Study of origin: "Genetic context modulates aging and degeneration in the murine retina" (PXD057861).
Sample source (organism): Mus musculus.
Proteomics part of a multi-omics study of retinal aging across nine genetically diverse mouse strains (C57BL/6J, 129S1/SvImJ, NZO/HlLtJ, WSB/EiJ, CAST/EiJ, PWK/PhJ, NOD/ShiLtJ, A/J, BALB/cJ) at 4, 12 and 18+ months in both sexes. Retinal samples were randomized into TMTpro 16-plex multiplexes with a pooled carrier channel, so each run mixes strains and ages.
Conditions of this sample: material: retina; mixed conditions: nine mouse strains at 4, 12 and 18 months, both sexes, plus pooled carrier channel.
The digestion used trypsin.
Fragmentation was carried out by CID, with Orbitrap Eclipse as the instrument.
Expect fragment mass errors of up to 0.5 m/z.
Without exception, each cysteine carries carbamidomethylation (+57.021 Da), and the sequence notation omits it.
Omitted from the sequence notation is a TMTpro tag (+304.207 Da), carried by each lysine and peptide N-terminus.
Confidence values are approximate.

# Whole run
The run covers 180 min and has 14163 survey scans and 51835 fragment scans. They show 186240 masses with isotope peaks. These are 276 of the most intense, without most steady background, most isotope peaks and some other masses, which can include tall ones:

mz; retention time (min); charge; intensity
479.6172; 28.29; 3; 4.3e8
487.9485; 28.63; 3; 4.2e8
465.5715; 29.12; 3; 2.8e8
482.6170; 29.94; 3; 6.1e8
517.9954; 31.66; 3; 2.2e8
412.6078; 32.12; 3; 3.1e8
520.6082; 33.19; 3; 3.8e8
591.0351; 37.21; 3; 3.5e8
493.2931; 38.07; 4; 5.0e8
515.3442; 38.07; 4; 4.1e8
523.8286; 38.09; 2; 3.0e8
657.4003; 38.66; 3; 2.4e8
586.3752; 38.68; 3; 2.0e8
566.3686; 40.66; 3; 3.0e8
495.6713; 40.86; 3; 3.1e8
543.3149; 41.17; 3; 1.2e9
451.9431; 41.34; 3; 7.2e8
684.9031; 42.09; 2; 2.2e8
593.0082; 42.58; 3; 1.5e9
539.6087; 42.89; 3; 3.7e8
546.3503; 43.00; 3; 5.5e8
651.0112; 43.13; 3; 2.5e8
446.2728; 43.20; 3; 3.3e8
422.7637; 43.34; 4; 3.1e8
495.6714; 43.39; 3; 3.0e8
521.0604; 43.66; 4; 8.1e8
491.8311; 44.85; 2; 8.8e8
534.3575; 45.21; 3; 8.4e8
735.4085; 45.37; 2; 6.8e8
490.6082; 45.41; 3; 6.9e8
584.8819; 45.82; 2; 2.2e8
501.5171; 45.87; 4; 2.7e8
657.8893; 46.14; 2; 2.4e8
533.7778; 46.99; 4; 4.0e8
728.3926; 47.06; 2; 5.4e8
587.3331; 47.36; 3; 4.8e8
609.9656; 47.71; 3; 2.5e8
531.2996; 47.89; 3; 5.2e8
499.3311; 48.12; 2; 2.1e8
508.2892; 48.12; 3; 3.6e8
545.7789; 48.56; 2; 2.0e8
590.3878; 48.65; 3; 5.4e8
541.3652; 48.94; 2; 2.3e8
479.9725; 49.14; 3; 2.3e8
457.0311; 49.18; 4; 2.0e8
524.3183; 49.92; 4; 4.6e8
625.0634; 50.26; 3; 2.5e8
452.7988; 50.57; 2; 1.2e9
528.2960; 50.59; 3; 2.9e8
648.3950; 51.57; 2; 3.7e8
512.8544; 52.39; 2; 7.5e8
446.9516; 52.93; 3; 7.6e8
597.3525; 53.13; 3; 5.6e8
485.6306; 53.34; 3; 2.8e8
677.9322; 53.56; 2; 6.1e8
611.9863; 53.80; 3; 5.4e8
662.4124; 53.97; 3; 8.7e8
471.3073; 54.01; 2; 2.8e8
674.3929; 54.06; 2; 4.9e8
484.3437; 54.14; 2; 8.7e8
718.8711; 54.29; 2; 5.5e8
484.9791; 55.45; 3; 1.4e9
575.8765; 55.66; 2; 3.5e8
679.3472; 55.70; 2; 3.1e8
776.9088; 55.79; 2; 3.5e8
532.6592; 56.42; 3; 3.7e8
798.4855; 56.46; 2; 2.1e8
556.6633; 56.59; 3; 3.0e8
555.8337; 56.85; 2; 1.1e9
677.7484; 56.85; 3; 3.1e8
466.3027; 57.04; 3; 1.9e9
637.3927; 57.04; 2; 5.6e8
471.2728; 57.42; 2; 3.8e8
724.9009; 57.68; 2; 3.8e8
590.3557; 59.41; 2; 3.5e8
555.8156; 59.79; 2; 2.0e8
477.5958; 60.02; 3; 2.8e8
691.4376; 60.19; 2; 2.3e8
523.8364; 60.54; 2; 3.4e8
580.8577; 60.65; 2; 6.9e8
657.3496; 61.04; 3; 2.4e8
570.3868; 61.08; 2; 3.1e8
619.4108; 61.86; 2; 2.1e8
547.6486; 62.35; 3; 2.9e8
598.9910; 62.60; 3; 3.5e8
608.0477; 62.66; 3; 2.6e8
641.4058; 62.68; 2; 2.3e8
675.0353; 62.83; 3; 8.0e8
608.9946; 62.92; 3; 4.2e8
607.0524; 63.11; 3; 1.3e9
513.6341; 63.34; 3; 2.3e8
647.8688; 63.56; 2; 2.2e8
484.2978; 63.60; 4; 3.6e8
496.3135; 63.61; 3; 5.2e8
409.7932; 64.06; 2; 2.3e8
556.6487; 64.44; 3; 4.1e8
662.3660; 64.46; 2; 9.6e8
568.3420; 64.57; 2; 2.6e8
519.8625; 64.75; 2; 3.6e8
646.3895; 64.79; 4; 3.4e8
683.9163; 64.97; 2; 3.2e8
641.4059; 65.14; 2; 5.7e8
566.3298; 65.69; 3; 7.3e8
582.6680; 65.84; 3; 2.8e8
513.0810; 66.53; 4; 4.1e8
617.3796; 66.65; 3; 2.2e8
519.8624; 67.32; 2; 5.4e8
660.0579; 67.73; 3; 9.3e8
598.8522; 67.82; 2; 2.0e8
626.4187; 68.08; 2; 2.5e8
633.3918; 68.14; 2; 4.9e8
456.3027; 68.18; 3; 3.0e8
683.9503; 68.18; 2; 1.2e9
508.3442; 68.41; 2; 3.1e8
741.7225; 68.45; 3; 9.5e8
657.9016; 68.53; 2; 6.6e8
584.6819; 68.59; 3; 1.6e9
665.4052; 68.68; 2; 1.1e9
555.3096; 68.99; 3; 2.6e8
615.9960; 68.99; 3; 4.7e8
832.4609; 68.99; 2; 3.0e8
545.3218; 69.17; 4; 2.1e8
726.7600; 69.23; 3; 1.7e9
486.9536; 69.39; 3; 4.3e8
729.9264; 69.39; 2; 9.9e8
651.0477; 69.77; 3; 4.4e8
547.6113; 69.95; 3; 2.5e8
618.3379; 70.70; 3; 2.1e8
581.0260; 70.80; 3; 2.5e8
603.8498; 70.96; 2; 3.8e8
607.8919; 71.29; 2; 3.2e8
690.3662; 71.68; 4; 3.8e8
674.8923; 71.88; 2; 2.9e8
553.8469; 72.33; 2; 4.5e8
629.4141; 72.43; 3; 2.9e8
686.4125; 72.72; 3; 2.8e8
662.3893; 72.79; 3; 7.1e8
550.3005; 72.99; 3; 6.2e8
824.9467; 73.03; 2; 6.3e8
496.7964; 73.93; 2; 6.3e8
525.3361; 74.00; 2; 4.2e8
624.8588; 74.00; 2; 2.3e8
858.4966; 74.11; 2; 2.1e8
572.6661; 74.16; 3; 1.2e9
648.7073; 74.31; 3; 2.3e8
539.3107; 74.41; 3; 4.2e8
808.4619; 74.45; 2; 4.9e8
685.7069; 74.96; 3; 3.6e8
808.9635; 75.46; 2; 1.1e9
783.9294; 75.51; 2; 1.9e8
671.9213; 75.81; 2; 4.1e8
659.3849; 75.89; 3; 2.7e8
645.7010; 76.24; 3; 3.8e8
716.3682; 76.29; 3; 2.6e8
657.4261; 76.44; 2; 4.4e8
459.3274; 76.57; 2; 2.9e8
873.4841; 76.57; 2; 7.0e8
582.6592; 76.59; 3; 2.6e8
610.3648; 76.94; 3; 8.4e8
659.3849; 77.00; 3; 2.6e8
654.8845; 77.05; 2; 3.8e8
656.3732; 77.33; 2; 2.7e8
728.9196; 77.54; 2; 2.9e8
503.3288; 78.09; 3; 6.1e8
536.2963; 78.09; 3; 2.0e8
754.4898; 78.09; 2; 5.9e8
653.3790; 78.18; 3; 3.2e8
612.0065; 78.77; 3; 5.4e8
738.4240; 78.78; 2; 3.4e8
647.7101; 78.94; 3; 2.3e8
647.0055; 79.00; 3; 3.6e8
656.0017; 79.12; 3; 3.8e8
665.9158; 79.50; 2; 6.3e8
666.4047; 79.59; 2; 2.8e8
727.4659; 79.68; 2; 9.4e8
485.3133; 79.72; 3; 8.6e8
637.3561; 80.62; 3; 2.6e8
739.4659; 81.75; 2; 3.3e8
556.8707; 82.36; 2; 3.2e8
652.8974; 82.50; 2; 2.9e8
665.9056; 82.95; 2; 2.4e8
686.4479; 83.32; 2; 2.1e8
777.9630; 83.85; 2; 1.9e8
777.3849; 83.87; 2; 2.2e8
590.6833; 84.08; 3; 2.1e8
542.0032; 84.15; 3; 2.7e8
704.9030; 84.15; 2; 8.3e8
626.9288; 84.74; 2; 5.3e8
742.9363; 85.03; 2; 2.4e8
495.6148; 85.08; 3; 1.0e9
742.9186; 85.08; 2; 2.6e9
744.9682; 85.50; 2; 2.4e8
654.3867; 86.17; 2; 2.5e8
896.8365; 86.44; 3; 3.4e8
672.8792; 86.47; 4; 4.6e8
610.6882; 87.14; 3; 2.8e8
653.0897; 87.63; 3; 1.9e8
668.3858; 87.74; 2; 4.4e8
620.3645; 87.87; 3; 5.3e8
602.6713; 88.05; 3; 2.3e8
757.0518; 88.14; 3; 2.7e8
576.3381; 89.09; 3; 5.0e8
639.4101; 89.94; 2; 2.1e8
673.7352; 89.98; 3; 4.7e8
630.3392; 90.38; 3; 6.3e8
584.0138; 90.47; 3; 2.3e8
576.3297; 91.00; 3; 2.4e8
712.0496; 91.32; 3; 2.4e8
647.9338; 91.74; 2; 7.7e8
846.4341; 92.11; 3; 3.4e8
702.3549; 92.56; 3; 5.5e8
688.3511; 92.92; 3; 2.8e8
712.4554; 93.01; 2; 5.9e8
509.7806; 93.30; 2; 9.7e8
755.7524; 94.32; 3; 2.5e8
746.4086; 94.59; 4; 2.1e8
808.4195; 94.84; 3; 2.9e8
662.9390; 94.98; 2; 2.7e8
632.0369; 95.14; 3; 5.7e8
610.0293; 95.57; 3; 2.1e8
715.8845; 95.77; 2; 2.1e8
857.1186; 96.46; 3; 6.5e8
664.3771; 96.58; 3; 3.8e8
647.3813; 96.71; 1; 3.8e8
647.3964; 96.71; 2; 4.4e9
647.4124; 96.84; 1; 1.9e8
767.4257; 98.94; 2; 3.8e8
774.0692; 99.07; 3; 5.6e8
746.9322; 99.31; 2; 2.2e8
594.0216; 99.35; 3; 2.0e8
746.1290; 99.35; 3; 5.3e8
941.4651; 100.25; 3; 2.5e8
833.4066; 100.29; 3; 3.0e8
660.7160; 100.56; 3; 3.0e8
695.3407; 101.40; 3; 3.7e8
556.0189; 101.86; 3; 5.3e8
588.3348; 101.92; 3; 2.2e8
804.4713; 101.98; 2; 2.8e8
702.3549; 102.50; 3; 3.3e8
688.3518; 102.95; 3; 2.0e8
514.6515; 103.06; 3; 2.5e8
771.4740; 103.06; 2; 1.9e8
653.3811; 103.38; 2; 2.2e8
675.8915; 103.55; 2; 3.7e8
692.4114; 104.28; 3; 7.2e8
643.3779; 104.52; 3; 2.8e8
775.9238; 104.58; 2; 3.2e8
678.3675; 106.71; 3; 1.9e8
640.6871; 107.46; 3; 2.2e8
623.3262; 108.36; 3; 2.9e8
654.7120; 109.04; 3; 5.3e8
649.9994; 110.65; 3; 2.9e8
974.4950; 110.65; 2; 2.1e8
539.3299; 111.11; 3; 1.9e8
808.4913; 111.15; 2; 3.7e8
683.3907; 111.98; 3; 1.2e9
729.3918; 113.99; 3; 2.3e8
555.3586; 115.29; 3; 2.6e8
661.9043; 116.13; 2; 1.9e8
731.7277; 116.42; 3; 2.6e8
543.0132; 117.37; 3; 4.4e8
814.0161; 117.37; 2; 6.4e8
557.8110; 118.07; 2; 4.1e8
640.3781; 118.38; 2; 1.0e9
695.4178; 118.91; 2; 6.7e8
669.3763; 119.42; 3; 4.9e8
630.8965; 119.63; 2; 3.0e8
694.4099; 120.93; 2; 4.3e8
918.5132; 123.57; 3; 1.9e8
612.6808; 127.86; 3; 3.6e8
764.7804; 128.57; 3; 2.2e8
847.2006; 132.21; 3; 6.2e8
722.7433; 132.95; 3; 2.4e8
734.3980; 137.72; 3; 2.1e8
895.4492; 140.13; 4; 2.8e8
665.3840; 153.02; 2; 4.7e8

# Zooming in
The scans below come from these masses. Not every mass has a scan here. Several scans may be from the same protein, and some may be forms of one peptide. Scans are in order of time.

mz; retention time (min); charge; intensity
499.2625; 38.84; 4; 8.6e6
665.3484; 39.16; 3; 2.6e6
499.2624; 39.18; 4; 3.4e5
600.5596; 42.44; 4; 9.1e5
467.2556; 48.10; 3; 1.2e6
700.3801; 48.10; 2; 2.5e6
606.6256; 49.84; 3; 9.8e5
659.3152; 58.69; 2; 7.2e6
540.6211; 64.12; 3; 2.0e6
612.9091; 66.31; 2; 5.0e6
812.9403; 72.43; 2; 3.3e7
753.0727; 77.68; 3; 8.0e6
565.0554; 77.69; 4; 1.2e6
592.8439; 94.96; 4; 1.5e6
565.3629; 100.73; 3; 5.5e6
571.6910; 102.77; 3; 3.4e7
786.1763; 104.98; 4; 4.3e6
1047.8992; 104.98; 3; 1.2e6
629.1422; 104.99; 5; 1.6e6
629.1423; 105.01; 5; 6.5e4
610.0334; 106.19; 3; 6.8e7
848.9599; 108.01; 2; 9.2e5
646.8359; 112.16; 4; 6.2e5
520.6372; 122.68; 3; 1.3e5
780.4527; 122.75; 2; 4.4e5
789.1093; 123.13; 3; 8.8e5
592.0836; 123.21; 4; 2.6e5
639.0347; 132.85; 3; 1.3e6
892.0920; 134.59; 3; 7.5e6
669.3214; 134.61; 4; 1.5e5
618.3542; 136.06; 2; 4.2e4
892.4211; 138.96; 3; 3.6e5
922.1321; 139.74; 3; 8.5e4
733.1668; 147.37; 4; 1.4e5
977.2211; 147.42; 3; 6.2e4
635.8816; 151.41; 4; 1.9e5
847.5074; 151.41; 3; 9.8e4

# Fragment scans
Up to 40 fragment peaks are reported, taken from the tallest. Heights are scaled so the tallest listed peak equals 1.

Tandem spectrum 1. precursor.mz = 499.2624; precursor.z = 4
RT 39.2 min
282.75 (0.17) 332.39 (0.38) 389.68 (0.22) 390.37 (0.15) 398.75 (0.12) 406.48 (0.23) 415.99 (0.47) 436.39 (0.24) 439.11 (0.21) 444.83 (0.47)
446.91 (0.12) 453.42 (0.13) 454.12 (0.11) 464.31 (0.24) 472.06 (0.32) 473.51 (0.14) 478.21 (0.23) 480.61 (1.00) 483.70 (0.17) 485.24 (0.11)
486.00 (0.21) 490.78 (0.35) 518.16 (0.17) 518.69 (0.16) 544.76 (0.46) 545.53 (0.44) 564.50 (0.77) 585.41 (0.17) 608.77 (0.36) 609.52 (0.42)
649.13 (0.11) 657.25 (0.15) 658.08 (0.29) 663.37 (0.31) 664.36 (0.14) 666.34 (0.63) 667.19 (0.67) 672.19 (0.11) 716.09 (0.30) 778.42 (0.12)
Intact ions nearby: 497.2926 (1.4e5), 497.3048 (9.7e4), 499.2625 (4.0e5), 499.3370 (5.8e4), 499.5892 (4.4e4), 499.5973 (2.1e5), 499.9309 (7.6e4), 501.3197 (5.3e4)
Proposed sequence: MQVDQEEGGHQK (prob. 99%)
Protein: Heat shock 70 kDa protein 4L (Hspa4l, P48722)
Fragment annotation: y6²⁺ (480.61), b2 (564.50), y9²⁺ (666.34), y9³⁺ (444.83), y5²⁺ (415.99), y7²⁺ (544.76), y8²⁺ (608.77), b3 (663.37), y10²⁺ (716.09), b1 (436.39), y8³⁺ (406.48), b6²⁺ (518.16), b3+i (664.36), b4 (778.42)

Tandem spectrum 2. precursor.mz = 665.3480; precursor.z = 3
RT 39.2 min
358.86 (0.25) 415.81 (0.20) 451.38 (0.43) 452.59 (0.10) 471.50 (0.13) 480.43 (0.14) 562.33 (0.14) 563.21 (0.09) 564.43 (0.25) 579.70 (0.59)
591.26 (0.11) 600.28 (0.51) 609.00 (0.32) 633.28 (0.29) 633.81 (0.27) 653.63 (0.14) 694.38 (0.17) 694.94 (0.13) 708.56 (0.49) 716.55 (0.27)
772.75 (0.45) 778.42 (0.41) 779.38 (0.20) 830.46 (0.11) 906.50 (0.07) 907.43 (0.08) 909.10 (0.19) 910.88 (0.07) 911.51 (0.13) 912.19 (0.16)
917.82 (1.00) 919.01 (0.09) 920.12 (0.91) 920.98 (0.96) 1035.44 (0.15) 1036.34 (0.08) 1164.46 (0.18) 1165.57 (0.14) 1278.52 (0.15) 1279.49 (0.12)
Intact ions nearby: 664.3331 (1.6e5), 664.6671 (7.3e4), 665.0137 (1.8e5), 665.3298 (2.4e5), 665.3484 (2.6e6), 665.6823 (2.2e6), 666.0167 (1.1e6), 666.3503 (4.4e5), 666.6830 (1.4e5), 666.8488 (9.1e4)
The same neutral mass as scan 1, at another charge and at about the same time. Shared peaks include scan 1's b2, b4, y5²⁺, y6²⁺ and y8²⁺.
Proposed sequence: MQVDQEEGGHQK (prob. 99%)
Protein: Heat shock 70 kDa protein 4L (Hspa4l, P48722)
Fragment annotation: y2 (579.70), b10²⁺ (708.56), b11²⁺ (772.75), y1 (451.38), b4 (778.42), y8²⁺ (609.00), y3 (716.55), b2 (564.43), y3²⁺ (358.86), y5²⁺ (415.81), b4+i (779.38), b7 (1164.46), b9 (1278.52), b6 (1035.44), y6²⁺ (480.43), y2-NH3 (562.33), b7+i (1165.57), y6-H2O²⁺ (471.50), b9+i (1279.49), y5 (830.46), b6+i (1036.34), b5 (906.50)

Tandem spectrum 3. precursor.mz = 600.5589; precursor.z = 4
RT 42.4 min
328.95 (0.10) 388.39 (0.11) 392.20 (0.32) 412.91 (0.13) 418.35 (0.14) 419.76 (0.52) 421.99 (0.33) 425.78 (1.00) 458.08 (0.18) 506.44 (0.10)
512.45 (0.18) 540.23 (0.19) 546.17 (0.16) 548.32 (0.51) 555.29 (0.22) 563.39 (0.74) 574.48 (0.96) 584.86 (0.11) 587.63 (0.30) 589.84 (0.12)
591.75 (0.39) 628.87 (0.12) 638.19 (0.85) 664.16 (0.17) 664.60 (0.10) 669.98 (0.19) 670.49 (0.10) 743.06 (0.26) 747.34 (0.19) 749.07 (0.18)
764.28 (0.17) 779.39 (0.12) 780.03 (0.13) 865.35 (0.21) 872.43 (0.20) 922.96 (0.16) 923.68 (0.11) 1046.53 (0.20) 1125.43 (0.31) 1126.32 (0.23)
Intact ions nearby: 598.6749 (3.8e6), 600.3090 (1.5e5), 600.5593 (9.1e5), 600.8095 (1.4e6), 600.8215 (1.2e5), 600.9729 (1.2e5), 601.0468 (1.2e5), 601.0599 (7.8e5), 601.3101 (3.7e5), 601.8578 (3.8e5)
Proposed sequence: IHTGEKPYTCPDCGR (prob. 99%)
Protein: Zinc finger protein 787 (Znf787, Q8BIF9)
Fragment annotation: b6²⁺ (638.19), y9²⁺ (563.39), b5²⁺ (421.99), y3 (392.20), y9 (1125.43), y9+i (1126.32), b2 (555.29), y7 (865.35), y12²⁺ (872.43), y6-NH3 (747.34), b8³⁺ (512.45), b7³⁺ (458.08), y6 (764.28), y13²⁺ (922.96), b9³⁺ (546.17), b1 (418.35), y10²⁺ (779.39), b3²⁺ (328.95)

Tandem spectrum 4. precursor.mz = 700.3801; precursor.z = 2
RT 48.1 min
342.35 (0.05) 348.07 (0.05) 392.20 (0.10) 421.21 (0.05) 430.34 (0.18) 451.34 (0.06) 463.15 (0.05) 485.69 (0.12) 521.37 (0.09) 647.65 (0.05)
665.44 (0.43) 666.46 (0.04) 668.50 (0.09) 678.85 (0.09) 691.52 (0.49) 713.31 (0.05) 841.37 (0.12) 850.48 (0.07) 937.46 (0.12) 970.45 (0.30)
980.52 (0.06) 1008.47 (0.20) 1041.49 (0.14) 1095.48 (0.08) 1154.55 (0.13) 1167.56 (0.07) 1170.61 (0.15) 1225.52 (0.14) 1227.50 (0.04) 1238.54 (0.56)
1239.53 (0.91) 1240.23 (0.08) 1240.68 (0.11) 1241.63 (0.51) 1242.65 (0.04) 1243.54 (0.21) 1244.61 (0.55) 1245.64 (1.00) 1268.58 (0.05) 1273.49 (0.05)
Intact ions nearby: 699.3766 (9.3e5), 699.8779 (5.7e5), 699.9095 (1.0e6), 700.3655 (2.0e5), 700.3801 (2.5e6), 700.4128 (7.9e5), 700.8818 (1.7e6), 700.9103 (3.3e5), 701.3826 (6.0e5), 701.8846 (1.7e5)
Proposed sequence: SASYQEALAR (prob. 99%)
Protein: Glial fibrillary acidic protein (Gfap, P03995)
Fragment annotation: precursor-H2O²⁺ (691.52), b6 (970.45), y9 (1008.47), y4 (430.34), b7 (1041.49), b9 (1225.52), b8 (1154.55), b5 (841.37), y8 (937.46), b1 (392.20), y7 (850.48), b2 (463.15), b4 (713.31)

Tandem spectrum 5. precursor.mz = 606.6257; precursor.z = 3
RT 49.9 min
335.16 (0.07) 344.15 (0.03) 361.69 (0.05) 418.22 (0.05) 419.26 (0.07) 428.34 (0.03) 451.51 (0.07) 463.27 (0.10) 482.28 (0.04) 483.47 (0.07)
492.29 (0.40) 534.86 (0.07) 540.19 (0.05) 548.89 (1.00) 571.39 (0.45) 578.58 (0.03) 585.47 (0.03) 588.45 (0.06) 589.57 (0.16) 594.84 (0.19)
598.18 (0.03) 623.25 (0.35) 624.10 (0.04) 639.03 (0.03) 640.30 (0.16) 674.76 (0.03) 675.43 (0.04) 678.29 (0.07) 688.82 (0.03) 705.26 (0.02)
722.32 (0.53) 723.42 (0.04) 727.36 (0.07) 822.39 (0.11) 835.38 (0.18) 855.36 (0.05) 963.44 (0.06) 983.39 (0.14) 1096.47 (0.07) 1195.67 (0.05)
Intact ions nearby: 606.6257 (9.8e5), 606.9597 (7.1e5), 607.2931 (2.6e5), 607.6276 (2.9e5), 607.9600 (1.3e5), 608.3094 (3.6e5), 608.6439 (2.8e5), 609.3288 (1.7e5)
Proposed sequence: DGYSQQIVCQCR (prob. 99%)
Protein: Laminin subunit beta-2 (Lamb2, Q61292)
Fragment annotation: b7²⁺ (548.89), y5 (722.32), b6²⁺ (492.29), y4 (623.25), y6 (835.38), b3 (640.30), b8-H2O²⁺ or y9²⁺ (589.57), b6 (983.39), b11²⁺ (822.39), y3 (463.27), y2 (335.16), b7 (1096.47), b4 (727.36), b9²⁺ (678.29), y7 (963.44), y5²⁺ (361.69), y6²⁺ (418.22), b5 (855.36), b8 (1195.67), y4+i (624.10), y7²⁺ (482.28), y5+i (723.42), y5-NH3 (705.26)

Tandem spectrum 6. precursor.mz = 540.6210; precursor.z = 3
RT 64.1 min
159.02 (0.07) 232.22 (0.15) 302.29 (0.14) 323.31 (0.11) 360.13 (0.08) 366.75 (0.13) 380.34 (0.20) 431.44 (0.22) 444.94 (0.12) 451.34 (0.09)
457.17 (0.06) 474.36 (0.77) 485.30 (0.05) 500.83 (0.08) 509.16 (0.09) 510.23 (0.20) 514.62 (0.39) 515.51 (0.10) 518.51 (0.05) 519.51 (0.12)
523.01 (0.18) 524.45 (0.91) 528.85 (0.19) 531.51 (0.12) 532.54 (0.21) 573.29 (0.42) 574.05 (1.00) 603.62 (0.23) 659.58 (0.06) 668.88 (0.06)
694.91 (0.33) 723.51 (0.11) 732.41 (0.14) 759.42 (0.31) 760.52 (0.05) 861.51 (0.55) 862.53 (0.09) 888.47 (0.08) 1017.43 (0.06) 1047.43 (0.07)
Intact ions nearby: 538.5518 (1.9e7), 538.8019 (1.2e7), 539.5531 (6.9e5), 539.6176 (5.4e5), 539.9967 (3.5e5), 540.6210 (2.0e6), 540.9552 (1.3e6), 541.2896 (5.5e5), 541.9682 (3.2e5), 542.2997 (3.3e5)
Proposed sequence: QVAEEWVNQGR (prob. 99%)
Protein: N-acetylneuraminate lyase (Npl, Q9DCJ9)
Fragment annotation: b7²⁺ (574.05), b6²⁺ (524.45), y4 (474.36), b5 (861.51), y5 (573.29), b9²⁺ (694.91), y6 (759.42), b3 (603.62), b5²⁺ (431.44), b2 (532.54), y6²⁺ (380.34), y2 (232.22), b3²⁺ (302.29), b4 (732.41), b4²⁺ (366.75), y7²⁺ (444.94), b10²⁺ (723.51), b5+i (862.53), y8²⁺ (509.16), y3 (360.13), y7 (888.47), b6 (1047.43), immonium W (159.02), y8 (1017.43), y4-NH3 (457.17), y6+i (760.52)

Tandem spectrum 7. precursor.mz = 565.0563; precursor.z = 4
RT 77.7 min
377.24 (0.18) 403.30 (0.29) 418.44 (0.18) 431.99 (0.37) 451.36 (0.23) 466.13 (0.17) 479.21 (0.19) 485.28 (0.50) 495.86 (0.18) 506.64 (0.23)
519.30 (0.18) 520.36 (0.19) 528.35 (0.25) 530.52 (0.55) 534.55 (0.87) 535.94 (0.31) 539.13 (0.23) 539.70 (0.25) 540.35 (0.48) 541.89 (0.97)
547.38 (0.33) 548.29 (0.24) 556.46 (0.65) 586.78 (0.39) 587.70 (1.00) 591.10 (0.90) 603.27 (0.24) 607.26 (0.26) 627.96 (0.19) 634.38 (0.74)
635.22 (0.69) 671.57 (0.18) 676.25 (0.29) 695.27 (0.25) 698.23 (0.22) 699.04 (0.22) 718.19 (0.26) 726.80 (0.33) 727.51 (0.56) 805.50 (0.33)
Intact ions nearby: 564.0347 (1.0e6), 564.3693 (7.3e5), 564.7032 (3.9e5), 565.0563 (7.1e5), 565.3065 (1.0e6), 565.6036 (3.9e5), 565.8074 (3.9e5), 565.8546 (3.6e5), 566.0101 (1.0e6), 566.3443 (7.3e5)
Proposed sequence: LEEEGQSLKEEMAR (prob. 99%)
Protein: Glial fibrillary acidic protein (Gfap, P03995)
Fragment annotation: y7²⁺ (591.10), y8²⁺ (634.38), y10³⁺ (485.28), y10²⁺ (726.80), b4 (805.50), b2 (547.38), b3 (676.25), b7²⁺ (539.13), y9²⁺ (698.23), b1 (418.44), a2 (519.30), y3 (377.24), y9³⁺ (466.13)

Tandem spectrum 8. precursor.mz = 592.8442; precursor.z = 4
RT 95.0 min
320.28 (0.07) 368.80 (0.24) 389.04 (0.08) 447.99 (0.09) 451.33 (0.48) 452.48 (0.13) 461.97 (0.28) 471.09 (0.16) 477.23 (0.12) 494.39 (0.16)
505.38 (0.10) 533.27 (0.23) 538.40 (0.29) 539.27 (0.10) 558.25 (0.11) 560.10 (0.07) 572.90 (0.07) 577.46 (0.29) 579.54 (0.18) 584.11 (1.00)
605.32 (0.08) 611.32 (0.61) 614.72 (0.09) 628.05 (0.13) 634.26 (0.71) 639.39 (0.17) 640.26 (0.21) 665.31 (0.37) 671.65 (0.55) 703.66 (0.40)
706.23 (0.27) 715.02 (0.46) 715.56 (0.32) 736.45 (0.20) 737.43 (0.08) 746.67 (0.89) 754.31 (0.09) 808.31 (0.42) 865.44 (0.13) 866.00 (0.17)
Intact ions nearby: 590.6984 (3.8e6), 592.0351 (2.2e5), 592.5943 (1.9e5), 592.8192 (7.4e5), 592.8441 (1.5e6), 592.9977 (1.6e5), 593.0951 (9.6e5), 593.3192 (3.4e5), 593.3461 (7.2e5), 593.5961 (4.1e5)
Proposed sequence: KMFVGGLSWDTSK (prob. 99%)
Protein: Heterogeneous nuclear ribonucleoprotein A/B (Hnrnpab, Q99020)
Fragment annotation: b7²⁺ (671.65), y1 (451.33), b8²⁺ (715.02), b9²⁺ (808.31), y2 (538.40), y4-H2O (736.45), y3 (639.39), y9²⁺ (628.05), y1+i (452.48), b10²⁺ (865.44), y6-H2O²⁺ (505.38), y2+i (539.27), y4 (754.31), y3²⁺ (320.28)

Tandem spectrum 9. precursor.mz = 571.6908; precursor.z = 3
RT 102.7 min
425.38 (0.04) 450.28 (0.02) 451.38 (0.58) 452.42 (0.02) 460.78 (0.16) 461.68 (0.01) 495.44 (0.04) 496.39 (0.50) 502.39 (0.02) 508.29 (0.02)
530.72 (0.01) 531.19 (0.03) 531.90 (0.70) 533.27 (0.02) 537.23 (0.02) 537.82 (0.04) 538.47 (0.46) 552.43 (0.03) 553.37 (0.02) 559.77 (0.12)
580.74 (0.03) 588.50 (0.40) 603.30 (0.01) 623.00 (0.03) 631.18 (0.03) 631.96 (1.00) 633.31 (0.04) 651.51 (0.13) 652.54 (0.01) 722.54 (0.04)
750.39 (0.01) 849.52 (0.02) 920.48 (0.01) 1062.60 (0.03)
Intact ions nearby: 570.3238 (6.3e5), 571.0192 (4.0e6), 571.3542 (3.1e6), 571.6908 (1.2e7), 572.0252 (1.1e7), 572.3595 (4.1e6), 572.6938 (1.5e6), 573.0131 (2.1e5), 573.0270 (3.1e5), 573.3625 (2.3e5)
Proposed sequence: FLAGGVAAAISK (prob. 99%)
Protein: ADP/ATP translocase 2 (Slc25a5, P51881)
Fragment annotation: b9²⁺ (531.90), y1 (451.38), b8²⁺ (496.39), y2 (538.47), b10²⁺ (588.50), b7²⁺ (460.78), y3 (651.51), y4 (722.54), b6²⁺ (425.38), b9 (1062.60), b6 (849.52), y3+i (652.54)

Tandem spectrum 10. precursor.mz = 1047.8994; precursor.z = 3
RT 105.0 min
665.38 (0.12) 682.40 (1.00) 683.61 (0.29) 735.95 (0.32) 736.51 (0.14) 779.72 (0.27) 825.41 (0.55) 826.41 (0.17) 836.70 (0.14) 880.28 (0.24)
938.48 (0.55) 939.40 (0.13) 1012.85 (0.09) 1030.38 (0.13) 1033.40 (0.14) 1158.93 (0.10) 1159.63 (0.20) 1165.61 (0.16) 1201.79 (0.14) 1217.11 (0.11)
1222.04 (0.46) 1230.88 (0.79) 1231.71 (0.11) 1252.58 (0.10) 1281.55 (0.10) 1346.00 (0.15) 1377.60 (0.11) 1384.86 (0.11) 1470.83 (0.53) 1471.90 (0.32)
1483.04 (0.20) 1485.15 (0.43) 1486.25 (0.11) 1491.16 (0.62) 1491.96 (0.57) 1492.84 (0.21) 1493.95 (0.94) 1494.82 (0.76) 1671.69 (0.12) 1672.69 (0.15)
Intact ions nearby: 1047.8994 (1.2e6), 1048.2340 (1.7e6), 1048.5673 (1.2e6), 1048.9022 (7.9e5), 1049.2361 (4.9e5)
Proposed sequence: FEEDIINSMSNSPATSKPPVTLR (prob. 99%)
Protein: Poly(rC)-binding protein 3 (Pcbp3, P57722)
Fragment annotation: y6 (682.40), b17²⁺ (1230.88), b4 (825.41), b5 (938.48), y11 or b10 (1470.83), y11²⁺ (735.95), y12²⁺ (779.72), y14²⁺ (880.28), y19²⁺ (1159.63), b4+i (826.41), b7 (1165.61), y22²⁺ (1346.00), b12+i (1672.69), y8 (1201.79), y13²⁺ or b12²⁺ (836.70), b5+i (939.40), b12 (1671.69), y6-NH3 (665.38), y20²⁺ (1217.11), b20²⁺ (1377.60), b8 (1252.58), y21²⁺ (1281.55)

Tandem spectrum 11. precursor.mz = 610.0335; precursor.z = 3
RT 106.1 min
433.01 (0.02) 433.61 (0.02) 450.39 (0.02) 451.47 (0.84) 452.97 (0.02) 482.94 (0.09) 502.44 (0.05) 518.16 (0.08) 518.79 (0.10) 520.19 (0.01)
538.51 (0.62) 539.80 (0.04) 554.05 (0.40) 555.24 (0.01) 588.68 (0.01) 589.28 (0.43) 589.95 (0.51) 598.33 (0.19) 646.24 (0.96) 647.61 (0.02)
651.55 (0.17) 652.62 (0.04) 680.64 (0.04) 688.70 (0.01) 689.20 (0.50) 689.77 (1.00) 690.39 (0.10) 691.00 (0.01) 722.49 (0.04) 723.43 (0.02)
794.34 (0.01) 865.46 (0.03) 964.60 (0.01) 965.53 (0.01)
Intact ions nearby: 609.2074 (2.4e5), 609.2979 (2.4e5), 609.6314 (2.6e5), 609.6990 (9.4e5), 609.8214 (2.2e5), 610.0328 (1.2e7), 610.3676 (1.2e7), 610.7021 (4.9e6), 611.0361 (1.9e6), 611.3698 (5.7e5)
Against scan 9, the neutral mass is about 115.03 Da heavier. Shared peaks include that scan's y1, y2, y3 and y4. Moved by the same mass, divided by the ion's charge: that scan's b7²⁺ to 518.16 (b8²⁺ here), b8²⁺ to 554.05 (b9²⁺ here), b9²⁺ to 589.28 (b10²⁺ here), b10²⁺ to 646.24 (b11²⁺ here).
Proposed sequence: DFLAGGVAAAISK (prob. 99%)
Protein: ADP/ATP translocase 2 (Slc25a5, P51881)
Fragment annotation: b12²⁺ (689.77), b11²⁺ (646.24), y1 (451.47), y2 (538.51), b10²⁺ (589.28), b9²⁺ (554.05), y3 (651.55), b8²⁺ (518.16), y4 (722.49), y9²⁺ (539.80), b6 (865.46), y4+i (723.43)

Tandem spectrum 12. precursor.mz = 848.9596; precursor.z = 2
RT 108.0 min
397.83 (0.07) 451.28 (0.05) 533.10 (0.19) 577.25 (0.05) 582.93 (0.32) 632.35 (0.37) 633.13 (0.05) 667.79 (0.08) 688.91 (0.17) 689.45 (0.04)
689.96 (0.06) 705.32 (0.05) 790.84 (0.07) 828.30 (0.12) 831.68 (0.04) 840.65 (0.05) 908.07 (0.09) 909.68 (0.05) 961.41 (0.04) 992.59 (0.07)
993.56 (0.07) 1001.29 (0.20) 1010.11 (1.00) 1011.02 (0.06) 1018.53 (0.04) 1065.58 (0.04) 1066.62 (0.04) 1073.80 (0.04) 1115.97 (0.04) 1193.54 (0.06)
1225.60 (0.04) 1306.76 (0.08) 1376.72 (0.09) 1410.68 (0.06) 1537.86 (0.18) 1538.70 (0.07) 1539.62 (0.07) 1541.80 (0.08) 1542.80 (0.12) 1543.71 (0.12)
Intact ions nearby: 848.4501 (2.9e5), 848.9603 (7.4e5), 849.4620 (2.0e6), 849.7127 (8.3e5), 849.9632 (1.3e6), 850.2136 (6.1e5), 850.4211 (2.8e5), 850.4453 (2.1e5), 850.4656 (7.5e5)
Proposed sequence: SLAEGFLEEELR (prob. 60%)
Protein: Single-strand selective monofunctional uracil DNA glycosylase (Smug1, Q6P5C5), if the peptide is right
Fragment annotation: y8 (992.59), b4 (705.32), b6 (909.68)

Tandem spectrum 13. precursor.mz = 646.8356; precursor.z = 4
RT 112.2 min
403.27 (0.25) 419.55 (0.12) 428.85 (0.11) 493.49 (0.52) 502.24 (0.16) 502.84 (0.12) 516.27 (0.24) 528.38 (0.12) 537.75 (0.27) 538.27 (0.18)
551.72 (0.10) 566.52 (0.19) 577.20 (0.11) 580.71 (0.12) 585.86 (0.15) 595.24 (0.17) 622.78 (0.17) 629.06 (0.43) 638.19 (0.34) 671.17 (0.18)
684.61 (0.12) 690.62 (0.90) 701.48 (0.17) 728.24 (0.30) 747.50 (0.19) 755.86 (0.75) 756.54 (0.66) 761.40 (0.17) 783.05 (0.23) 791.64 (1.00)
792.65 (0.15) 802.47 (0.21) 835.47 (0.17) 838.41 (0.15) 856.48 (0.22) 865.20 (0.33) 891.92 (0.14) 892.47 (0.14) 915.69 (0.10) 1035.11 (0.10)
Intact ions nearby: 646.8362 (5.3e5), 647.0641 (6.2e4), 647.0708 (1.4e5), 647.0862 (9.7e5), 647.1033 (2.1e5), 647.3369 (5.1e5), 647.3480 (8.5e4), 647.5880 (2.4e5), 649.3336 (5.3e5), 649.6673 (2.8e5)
Proposed sequence: YATDTFAGLCHQLTNALVER (prob. 90%)
Protein: COP9 signalosome complex subunit 3 (Cops3, O88543)
Fragment annotation: y14²⁺ (791.64), y13²⁺ (755.86), y15²⁺ (865.20), y3 (403.27), y4 (516.27), b5 (856.48), y7 (802.47), y11²⁺ (671.17), y6 (701.48), b12²⁺ (835.47), b13²⁺ (891.92), y16²⁺ or y8 (915.69), b16²⁺ (1035.11)

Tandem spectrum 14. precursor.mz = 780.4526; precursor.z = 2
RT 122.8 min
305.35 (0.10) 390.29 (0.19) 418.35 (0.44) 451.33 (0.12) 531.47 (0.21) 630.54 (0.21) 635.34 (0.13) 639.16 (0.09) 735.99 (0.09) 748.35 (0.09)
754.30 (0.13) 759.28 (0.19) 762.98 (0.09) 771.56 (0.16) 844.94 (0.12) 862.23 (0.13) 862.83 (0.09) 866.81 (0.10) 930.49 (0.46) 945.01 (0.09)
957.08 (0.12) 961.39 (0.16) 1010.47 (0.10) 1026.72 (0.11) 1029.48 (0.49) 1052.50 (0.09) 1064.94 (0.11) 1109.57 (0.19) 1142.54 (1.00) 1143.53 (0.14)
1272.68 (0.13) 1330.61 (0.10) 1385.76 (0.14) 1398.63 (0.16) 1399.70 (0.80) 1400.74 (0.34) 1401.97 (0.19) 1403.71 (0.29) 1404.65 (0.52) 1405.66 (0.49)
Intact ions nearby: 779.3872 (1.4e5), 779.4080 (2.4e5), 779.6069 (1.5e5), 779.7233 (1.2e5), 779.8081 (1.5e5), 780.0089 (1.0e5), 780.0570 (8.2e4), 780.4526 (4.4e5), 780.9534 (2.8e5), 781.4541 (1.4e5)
Proposed sequence: IIVGSFMGYLR (prob. 99%)
Protein: Protein PTHB1 (Bbs9, Q811G0)
Fragment annotation: y10 (1142.54), y9 (1029.48), y8 (930.49), b1 (418.35), b2 (531.47), b3 (630.54), b8 (1109.57), a1 (390.29), precursor-H2O²⁺ (771.56), y10+i (1143.53), b10 (1385.76), b9 (1272.68), y3 (451.33), b7 (1052.50), y5 (639.16)

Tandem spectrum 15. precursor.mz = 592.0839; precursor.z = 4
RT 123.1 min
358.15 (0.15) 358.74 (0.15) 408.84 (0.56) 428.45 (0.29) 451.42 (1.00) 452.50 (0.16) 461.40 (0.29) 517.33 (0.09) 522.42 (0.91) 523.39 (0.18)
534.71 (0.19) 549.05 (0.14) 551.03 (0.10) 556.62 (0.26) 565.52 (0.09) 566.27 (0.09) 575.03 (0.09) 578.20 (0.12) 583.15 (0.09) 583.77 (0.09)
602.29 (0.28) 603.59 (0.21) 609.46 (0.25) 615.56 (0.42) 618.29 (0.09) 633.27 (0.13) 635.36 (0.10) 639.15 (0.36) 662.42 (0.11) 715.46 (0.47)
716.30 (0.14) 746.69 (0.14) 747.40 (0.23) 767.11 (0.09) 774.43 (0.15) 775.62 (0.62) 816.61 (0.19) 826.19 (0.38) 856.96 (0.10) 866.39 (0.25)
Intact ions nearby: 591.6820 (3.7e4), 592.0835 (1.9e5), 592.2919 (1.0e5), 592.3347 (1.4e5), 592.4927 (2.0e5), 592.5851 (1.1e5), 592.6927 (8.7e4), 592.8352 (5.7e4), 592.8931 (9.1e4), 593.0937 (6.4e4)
Proposed sequence: AILITGCDSGFGFSLAK (prob. 99%)
Protein: D-beta-hydroxybutyrate dehydrogenase, mitochondrial (Bdh1, Q80XN0)
Fragment annotation: y1 (451.42), y2 (522.42), y12²⁺ (775.62), b4 (715.46), y13²⁺ (826.19), a2 (461.40), b3 (602.29), y9²⁺ or b9-H2O²⁺ (609.46), b5 (816.61), y2+i (523.39), y1+i (452.50), b4+i (716.30), y3 (635.36), b8²⁺ (575.03)

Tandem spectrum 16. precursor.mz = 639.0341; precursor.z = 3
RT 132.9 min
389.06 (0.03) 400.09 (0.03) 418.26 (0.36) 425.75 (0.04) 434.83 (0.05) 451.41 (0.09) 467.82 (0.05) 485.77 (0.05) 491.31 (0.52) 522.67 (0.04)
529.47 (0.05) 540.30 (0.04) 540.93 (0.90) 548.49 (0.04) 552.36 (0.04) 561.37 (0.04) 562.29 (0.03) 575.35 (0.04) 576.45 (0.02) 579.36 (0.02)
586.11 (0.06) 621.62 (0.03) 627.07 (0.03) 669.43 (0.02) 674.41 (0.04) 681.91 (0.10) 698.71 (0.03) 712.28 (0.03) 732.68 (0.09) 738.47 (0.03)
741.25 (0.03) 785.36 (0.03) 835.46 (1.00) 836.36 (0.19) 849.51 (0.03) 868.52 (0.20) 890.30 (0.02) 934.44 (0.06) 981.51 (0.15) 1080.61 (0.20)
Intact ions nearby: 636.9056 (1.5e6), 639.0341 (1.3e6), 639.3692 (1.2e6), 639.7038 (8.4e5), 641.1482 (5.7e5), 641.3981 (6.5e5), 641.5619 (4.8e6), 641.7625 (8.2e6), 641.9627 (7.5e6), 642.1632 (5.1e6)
Proposed sequence: FSITDLVPYSVTLR (prob. 99%)
Protein: Heat shock 70 kDa protein 4L (Hspa4l, P48722)
Fragment annotation: y7 (835.46), b7²⁺ (540.93), b6²⁺ (491.31), y7²⁺ (418.26), b7 (1080.61), b5 (868.52), y7+i (836.36), b6 (981.51), y13²⁺ (732.68), y8 (934.44), y8²⁺ (467.82), y5 (575.35), y6 (738.47)

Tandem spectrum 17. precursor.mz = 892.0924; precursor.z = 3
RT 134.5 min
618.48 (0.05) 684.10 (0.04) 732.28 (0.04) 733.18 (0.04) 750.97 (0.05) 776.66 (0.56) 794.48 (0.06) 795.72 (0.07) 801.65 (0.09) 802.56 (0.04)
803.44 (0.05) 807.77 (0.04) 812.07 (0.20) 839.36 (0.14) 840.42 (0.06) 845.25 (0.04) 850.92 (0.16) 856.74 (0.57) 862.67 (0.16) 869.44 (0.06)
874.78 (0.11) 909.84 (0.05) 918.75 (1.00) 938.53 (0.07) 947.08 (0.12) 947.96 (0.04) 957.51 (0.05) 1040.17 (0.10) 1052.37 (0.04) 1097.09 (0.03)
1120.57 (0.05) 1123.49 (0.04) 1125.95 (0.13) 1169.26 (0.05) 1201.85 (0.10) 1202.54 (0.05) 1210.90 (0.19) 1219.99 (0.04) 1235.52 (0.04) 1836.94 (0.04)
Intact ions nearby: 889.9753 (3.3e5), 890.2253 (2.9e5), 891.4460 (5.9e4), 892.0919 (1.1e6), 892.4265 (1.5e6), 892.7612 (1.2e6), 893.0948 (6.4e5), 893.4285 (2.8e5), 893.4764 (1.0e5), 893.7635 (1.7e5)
Proposed sequence: VYINYYDMNAANVGWNGSTFA (prob. 90%)
Protein: Macrophage migration inhibitory factor (Mif, P34884)
Fragment annotation: b13²⁺ (918.75), b10²⁺ (776.66), b11²⁺ (812.07), y8 (839.36), b17²⁺ (1125.95), b14²⁺ (947.08), b15²⁺ (1040.17), b4 (794.48), y8+i (840.42), b18²⁺ (1169.26), b6 (1120.57), b5 (957.51), b7 (1235.52), y10 (1052.37), y11 (1123.49), b16²⁺ (1097.09)

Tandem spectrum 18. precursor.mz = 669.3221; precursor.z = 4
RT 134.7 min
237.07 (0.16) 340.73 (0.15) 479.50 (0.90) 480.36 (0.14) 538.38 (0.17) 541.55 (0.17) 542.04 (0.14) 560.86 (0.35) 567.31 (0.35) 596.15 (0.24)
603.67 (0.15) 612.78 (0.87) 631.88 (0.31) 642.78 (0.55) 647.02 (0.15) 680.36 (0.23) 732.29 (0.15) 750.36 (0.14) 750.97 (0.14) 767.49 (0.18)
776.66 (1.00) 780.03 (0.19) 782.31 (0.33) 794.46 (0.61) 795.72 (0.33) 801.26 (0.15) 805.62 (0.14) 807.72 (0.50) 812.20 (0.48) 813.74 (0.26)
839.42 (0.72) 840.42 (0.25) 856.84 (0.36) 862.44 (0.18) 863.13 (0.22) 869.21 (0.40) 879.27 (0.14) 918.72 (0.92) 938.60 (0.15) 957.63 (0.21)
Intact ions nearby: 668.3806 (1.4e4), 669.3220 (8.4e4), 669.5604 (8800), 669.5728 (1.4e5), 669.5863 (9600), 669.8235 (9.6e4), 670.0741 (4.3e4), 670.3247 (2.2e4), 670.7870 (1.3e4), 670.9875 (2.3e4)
Same neutral mass as scan 17, in a different charge state and at about the same time. Shared peaks include that scan's b4, b5, b10²⁺, b11²⁺, b13²⁺ and y8.
Proposed sequence: VYINYYDMNAANVGWNGSTFA (prob. 90%)
Protein: Macrophage migration inhibitory factor (Mif, P34884)
Fragment annotation: b10²⁺ (776.66), b13²⁺ (918.72), y8 (839.42), b4 (794.46), b11²⁺ (812.20), b12²⁺ (869.21), b2 (567.31), y7 (782.31), y8+i (840.42), y6 (596.15), b3 (680.36), b5 (957.63), b10-H2O²⁺ (767.49), y2 (237.07), b3²⁺ (340.73)

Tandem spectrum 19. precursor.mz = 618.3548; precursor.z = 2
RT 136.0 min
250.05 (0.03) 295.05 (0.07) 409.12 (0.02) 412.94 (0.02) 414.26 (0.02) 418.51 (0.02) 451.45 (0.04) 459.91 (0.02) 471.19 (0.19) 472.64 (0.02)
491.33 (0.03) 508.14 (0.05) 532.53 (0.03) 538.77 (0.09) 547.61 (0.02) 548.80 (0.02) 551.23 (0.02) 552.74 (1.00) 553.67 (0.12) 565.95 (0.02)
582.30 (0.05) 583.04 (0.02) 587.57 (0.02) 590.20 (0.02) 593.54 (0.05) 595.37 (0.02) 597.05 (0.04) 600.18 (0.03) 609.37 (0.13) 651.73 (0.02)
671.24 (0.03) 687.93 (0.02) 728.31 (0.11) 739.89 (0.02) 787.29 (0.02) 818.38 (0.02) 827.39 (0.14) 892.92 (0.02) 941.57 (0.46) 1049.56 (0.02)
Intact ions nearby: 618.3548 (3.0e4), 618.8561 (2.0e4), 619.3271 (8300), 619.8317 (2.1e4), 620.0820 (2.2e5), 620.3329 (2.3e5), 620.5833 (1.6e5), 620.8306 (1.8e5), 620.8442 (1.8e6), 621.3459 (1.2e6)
Proposed sequence: IFYVNYL (prob. 99%)
Protein: Rho GTPase-activating protein 1 (Arhgap1, Q5FWK3)
Fragment annotation: b5 (941.57), b4 (827.39), precursor-H2O²⁺ (609.37), b3 (728.31), y2 (295.05), y4 (508.14), y5 (671.24), y3 (409.12), y6 (818.38)

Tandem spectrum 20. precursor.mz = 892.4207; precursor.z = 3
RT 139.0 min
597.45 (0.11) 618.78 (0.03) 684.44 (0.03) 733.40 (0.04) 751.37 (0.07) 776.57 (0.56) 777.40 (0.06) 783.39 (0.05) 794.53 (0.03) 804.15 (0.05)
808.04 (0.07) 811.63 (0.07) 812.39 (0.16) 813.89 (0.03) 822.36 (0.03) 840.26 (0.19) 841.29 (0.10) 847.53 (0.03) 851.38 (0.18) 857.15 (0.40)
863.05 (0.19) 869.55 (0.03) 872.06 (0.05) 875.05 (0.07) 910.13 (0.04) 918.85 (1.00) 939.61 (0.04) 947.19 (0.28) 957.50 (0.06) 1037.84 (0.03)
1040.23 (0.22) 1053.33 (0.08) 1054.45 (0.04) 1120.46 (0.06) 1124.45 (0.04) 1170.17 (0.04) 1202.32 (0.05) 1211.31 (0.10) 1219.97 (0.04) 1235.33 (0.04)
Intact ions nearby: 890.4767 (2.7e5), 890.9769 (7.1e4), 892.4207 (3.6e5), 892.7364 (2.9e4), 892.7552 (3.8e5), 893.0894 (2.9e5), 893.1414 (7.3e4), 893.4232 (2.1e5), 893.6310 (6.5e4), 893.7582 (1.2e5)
Against scan 18, this peptide measures about 0.98 Da heavier. Shared peaks include that scan's b4, b5, b10²⁺, b11²⁺ and b13²⁺.
Proposed sequence: VYINYYDMNAANVGWN(deam)GSTFA (prob. 85%)
Protein: Macrophage migration inhibitory factor (Mif, P34884)
Fragment annotation: b13²⁺ (918.85), b10²⁺ (776.57), b14²⁺ (947.19), b15²⁺ (1040.23), y8 (840.26), b11²⁺ (812.39), y6 (597.45), b19-H2O²⁺ (1211.31), y8+i (841.29), y10 (1053.33), b6 (1120.46), b5 (957.50), y7 (783.39), y10+i (1054.45), b19²⁺ (1219.97), y11 (1124.45), y8-H2O (822.36), b4 (794.53)

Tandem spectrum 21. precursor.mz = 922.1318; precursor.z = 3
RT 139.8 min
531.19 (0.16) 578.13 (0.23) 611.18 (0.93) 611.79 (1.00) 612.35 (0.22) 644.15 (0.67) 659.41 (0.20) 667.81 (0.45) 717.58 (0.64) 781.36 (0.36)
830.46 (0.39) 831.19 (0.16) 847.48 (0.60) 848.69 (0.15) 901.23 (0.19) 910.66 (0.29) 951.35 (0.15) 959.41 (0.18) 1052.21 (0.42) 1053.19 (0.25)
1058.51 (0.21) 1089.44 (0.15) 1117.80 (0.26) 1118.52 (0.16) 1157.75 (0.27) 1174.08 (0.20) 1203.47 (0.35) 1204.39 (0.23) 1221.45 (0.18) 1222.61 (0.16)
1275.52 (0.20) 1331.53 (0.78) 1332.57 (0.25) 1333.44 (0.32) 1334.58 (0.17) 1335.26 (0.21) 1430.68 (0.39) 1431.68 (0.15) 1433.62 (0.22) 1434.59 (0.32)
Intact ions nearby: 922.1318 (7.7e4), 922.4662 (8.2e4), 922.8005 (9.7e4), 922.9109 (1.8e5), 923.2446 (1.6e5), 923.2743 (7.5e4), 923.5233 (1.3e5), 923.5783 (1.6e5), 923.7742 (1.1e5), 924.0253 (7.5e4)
Proposed sequence: CLPGDPNYLVGANCVSVLIDHF (prob. 99%)
Protein: Tight junction protein 1 (Tjp1, P39447)
Fragment annotation: y12 (1331.53), y5 (644.15), b5 (847.48), b17-H2O²⁺ (1052.21), y7 (830.46), y13 (1430.68), b12²⁺ (781.36), y10 (1203.47), y16²⁺ (910.66), b18²⁺ (1117.80), y12+i (1332.57), y10+i (1204.39), b2 (578.13), b10 (1433.62), b7 (1058.51), b19²⁺ (1174.08), b8 (1221.45), y17²⁺ (959.41), b8+i (1222.61), y4 (531.19), y9 (1089.44), y13+i (1431.68)

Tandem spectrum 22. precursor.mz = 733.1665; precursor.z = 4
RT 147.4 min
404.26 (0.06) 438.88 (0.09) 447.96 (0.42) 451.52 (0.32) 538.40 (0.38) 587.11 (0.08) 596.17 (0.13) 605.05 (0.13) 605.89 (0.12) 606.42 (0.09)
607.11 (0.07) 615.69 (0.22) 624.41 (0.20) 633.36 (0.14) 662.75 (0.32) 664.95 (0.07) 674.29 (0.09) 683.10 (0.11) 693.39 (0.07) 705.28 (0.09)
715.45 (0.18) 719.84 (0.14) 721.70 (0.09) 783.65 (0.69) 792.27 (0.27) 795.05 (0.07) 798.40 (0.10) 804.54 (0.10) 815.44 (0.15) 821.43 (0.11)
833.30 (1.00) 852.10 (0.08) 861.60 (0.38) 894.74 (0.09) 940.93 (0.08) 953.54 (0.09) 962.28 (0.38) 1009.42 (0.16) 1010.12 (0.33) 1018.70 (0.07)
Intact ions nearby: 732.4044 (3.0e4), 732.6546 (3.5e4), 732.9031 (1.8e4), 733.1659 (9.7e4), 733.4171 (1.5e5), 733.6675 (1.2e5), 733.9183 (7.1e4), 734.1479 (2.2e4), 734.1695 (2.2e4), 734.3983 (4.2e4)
Proposed sequence: VLTSVDQYLELVGNSLPGTTSK (prob. 90%)
Protein: Protein Niban 2 (Niban2, Q8R1F1)
Fragment annotation: b12²⁺ (833.30), b11²⁺ (783.65), y6²⁺ (447.96), b13²⁺ (861.60), b15²⁺ (962.28), y2 (538.40), y1 (451.52), y10²⁺ (633.36), y9²⁺ (605.05), y11²⁺ (683.10), b5 (804.54), b4 (705.28), y6 (894.74), y13-H2O²⁺ (795.05), b16²⁺ (1018.70), b1 (404.26)

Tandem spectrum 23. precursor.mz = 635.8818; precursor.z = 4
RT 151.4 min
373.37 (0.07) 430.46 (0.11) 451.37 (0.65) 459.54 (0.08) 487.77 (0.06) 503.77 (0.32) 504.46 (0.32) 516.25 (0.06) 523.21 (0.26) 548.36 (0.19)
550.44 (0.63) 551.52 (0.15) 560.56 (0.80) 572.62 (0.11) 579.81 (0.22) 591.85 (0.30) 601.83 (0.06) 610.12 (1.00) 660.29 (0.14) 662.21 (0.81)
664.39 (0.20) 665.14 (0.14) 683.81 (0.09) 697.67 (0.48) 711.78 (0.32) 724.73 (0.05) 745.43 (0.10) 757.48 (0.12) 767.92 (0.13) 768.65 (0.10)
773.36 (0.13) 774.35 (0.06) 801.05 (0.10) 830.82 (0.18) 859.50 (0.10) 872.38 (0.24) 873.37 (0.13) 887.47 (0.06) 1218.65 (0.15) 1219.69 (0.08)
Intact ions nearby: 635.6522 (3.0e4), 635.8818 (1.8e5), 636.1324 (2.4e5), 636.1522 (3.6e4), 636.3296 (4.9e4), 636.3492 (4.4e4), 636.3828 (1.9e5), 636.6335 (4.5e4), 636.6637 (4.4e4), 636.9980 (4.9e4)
Proposed sequence: IEVVNFLVPNAVYDIVK (prob. 90%)
Protein: Erlin-2 (Erlin2, Q8BFZ9)
Fragment annotation: b8²⁺ (610.12), y9²⁺ (662.21), b7²⁺ (560.56), y1 (451.37), y2 (550.44), y10²⁺ (711.78), b8 (1218.65), y2+i (551.52), y11²⁺ (767.92), b5²⁺ (430.46), b4 (745.43), b5 (859.50), b8+i (1219.69), b4²⁺ (373.37)

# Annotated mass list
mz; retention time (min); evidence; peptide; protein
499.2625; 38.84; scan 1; MQVDQEEGGHQK; Hspa4l
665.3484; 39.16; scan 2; MQVDQEEGGHQK; Hspa4l
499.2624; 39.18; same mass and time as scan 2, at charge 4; MQVDQEEGGHQK; Hspa4l
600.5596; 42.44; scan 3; IHTGEKPYTCPDCGR; Znf787
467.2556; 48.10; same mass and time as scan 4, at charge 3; SASYQEALAR; Gfap
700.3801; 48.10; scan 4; SASYQEALAR; Gfap
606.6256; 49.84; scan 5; DGYSQQIVCQCR; Lamb2
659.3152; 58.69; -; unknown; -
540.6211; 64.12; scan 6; QVAEEWVNQGR; Npl
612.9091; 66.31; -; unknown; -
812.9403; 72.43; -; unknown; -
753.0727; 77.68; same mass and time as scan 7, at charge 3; LEEEGQSLKEEMAR; Gfap
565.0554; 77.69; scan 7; LEEEGQSLKEEMAR; Gfap
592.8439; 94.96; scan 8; KMFVGGLSWDTSK; Hnrnpab
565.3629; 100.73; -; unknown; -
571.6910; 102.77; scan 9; FLAGGVAAAISK; Slc25a5
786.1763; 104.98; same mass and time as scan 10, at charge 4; FEEDIINSMSNSPATSKPPVTLR; Pcbp3
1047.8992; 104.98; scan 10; FEEDIINSMSNSPATSKPPVTLR; Pcbp3
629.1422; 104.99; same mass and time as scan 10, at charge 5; FEEDIINSMSNSPATSKPPVTLR; Pcbp3
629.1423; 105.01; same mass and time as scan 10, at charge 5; FEEDIINSMSNSPATSKPPVTLR; Pcbp3
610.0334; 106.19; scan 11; DFLAGGVAAAISK; Slc25a5
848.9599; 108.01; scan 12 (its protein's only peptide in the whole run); SLAEGFLEEELR (uncertain); Smug1, if the peptide is right (rests on one peptide)
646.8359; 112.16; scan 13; YATDTFAGLCHQLTNALVER; Cops3
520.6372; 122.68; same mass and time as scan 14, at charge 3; IIVGSFMGYLR; Bbs9
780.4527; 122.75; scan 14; IIVGSFMGYLR; Bbs9
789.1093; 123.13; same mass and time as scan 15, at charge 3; AILITGCDSGFGFSLAK; Bdh1
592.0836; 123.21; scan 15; AILITGCDSGFGFSLAK; Bdh1
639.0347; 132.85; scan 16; FSITDLVPYSVTLR; Hspa4l
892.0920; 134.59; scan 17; VYINYYDMNAANVGWNGSTFA; Mif
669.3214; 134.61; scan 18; VYINYYDMNAANVGWNGSTFA; Mif
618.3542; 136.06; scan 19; IFYVNYL; Arhgap1
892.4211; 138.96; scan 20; VYINYYDMNAANVGWN(deam)GSTFA; Mif
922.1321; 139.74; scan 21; CLPGDPNYLVGANCVSVLIDHF; Tjp1
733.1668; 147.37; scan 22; VLTSVDQYLELVGNSLPGTTSK; Niban2
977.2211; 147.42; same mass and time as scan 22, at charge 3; VLTSVDQYLELVGNSLPGTTSK; Niban2
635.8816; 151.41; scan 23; IEVVNFLVPNAVYDIVK; Erlin2
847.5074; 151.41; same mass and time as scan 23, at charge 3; IEVVNFLVPNAVYDIVK; Erlin2

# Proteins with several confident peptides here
- Scans 1, 2 and 16: 2 peptides of Heat shock 70 kDa protein 4L (Hspa4l, P48722). These scans cover residues 392-405 and 528-539 of its 838 residues.
- Scans 4 and 7: 2 peptides of Glial fibrillary acidic protein (Gfap, P03995). These scans cover residues 318-341 of its 430 residues.
- Scans 9 and 11: 2 peptides of ADP/ATP translocase 2 (Slc25a5, P51881). These scans cover residues 11-23 of its 298 residues.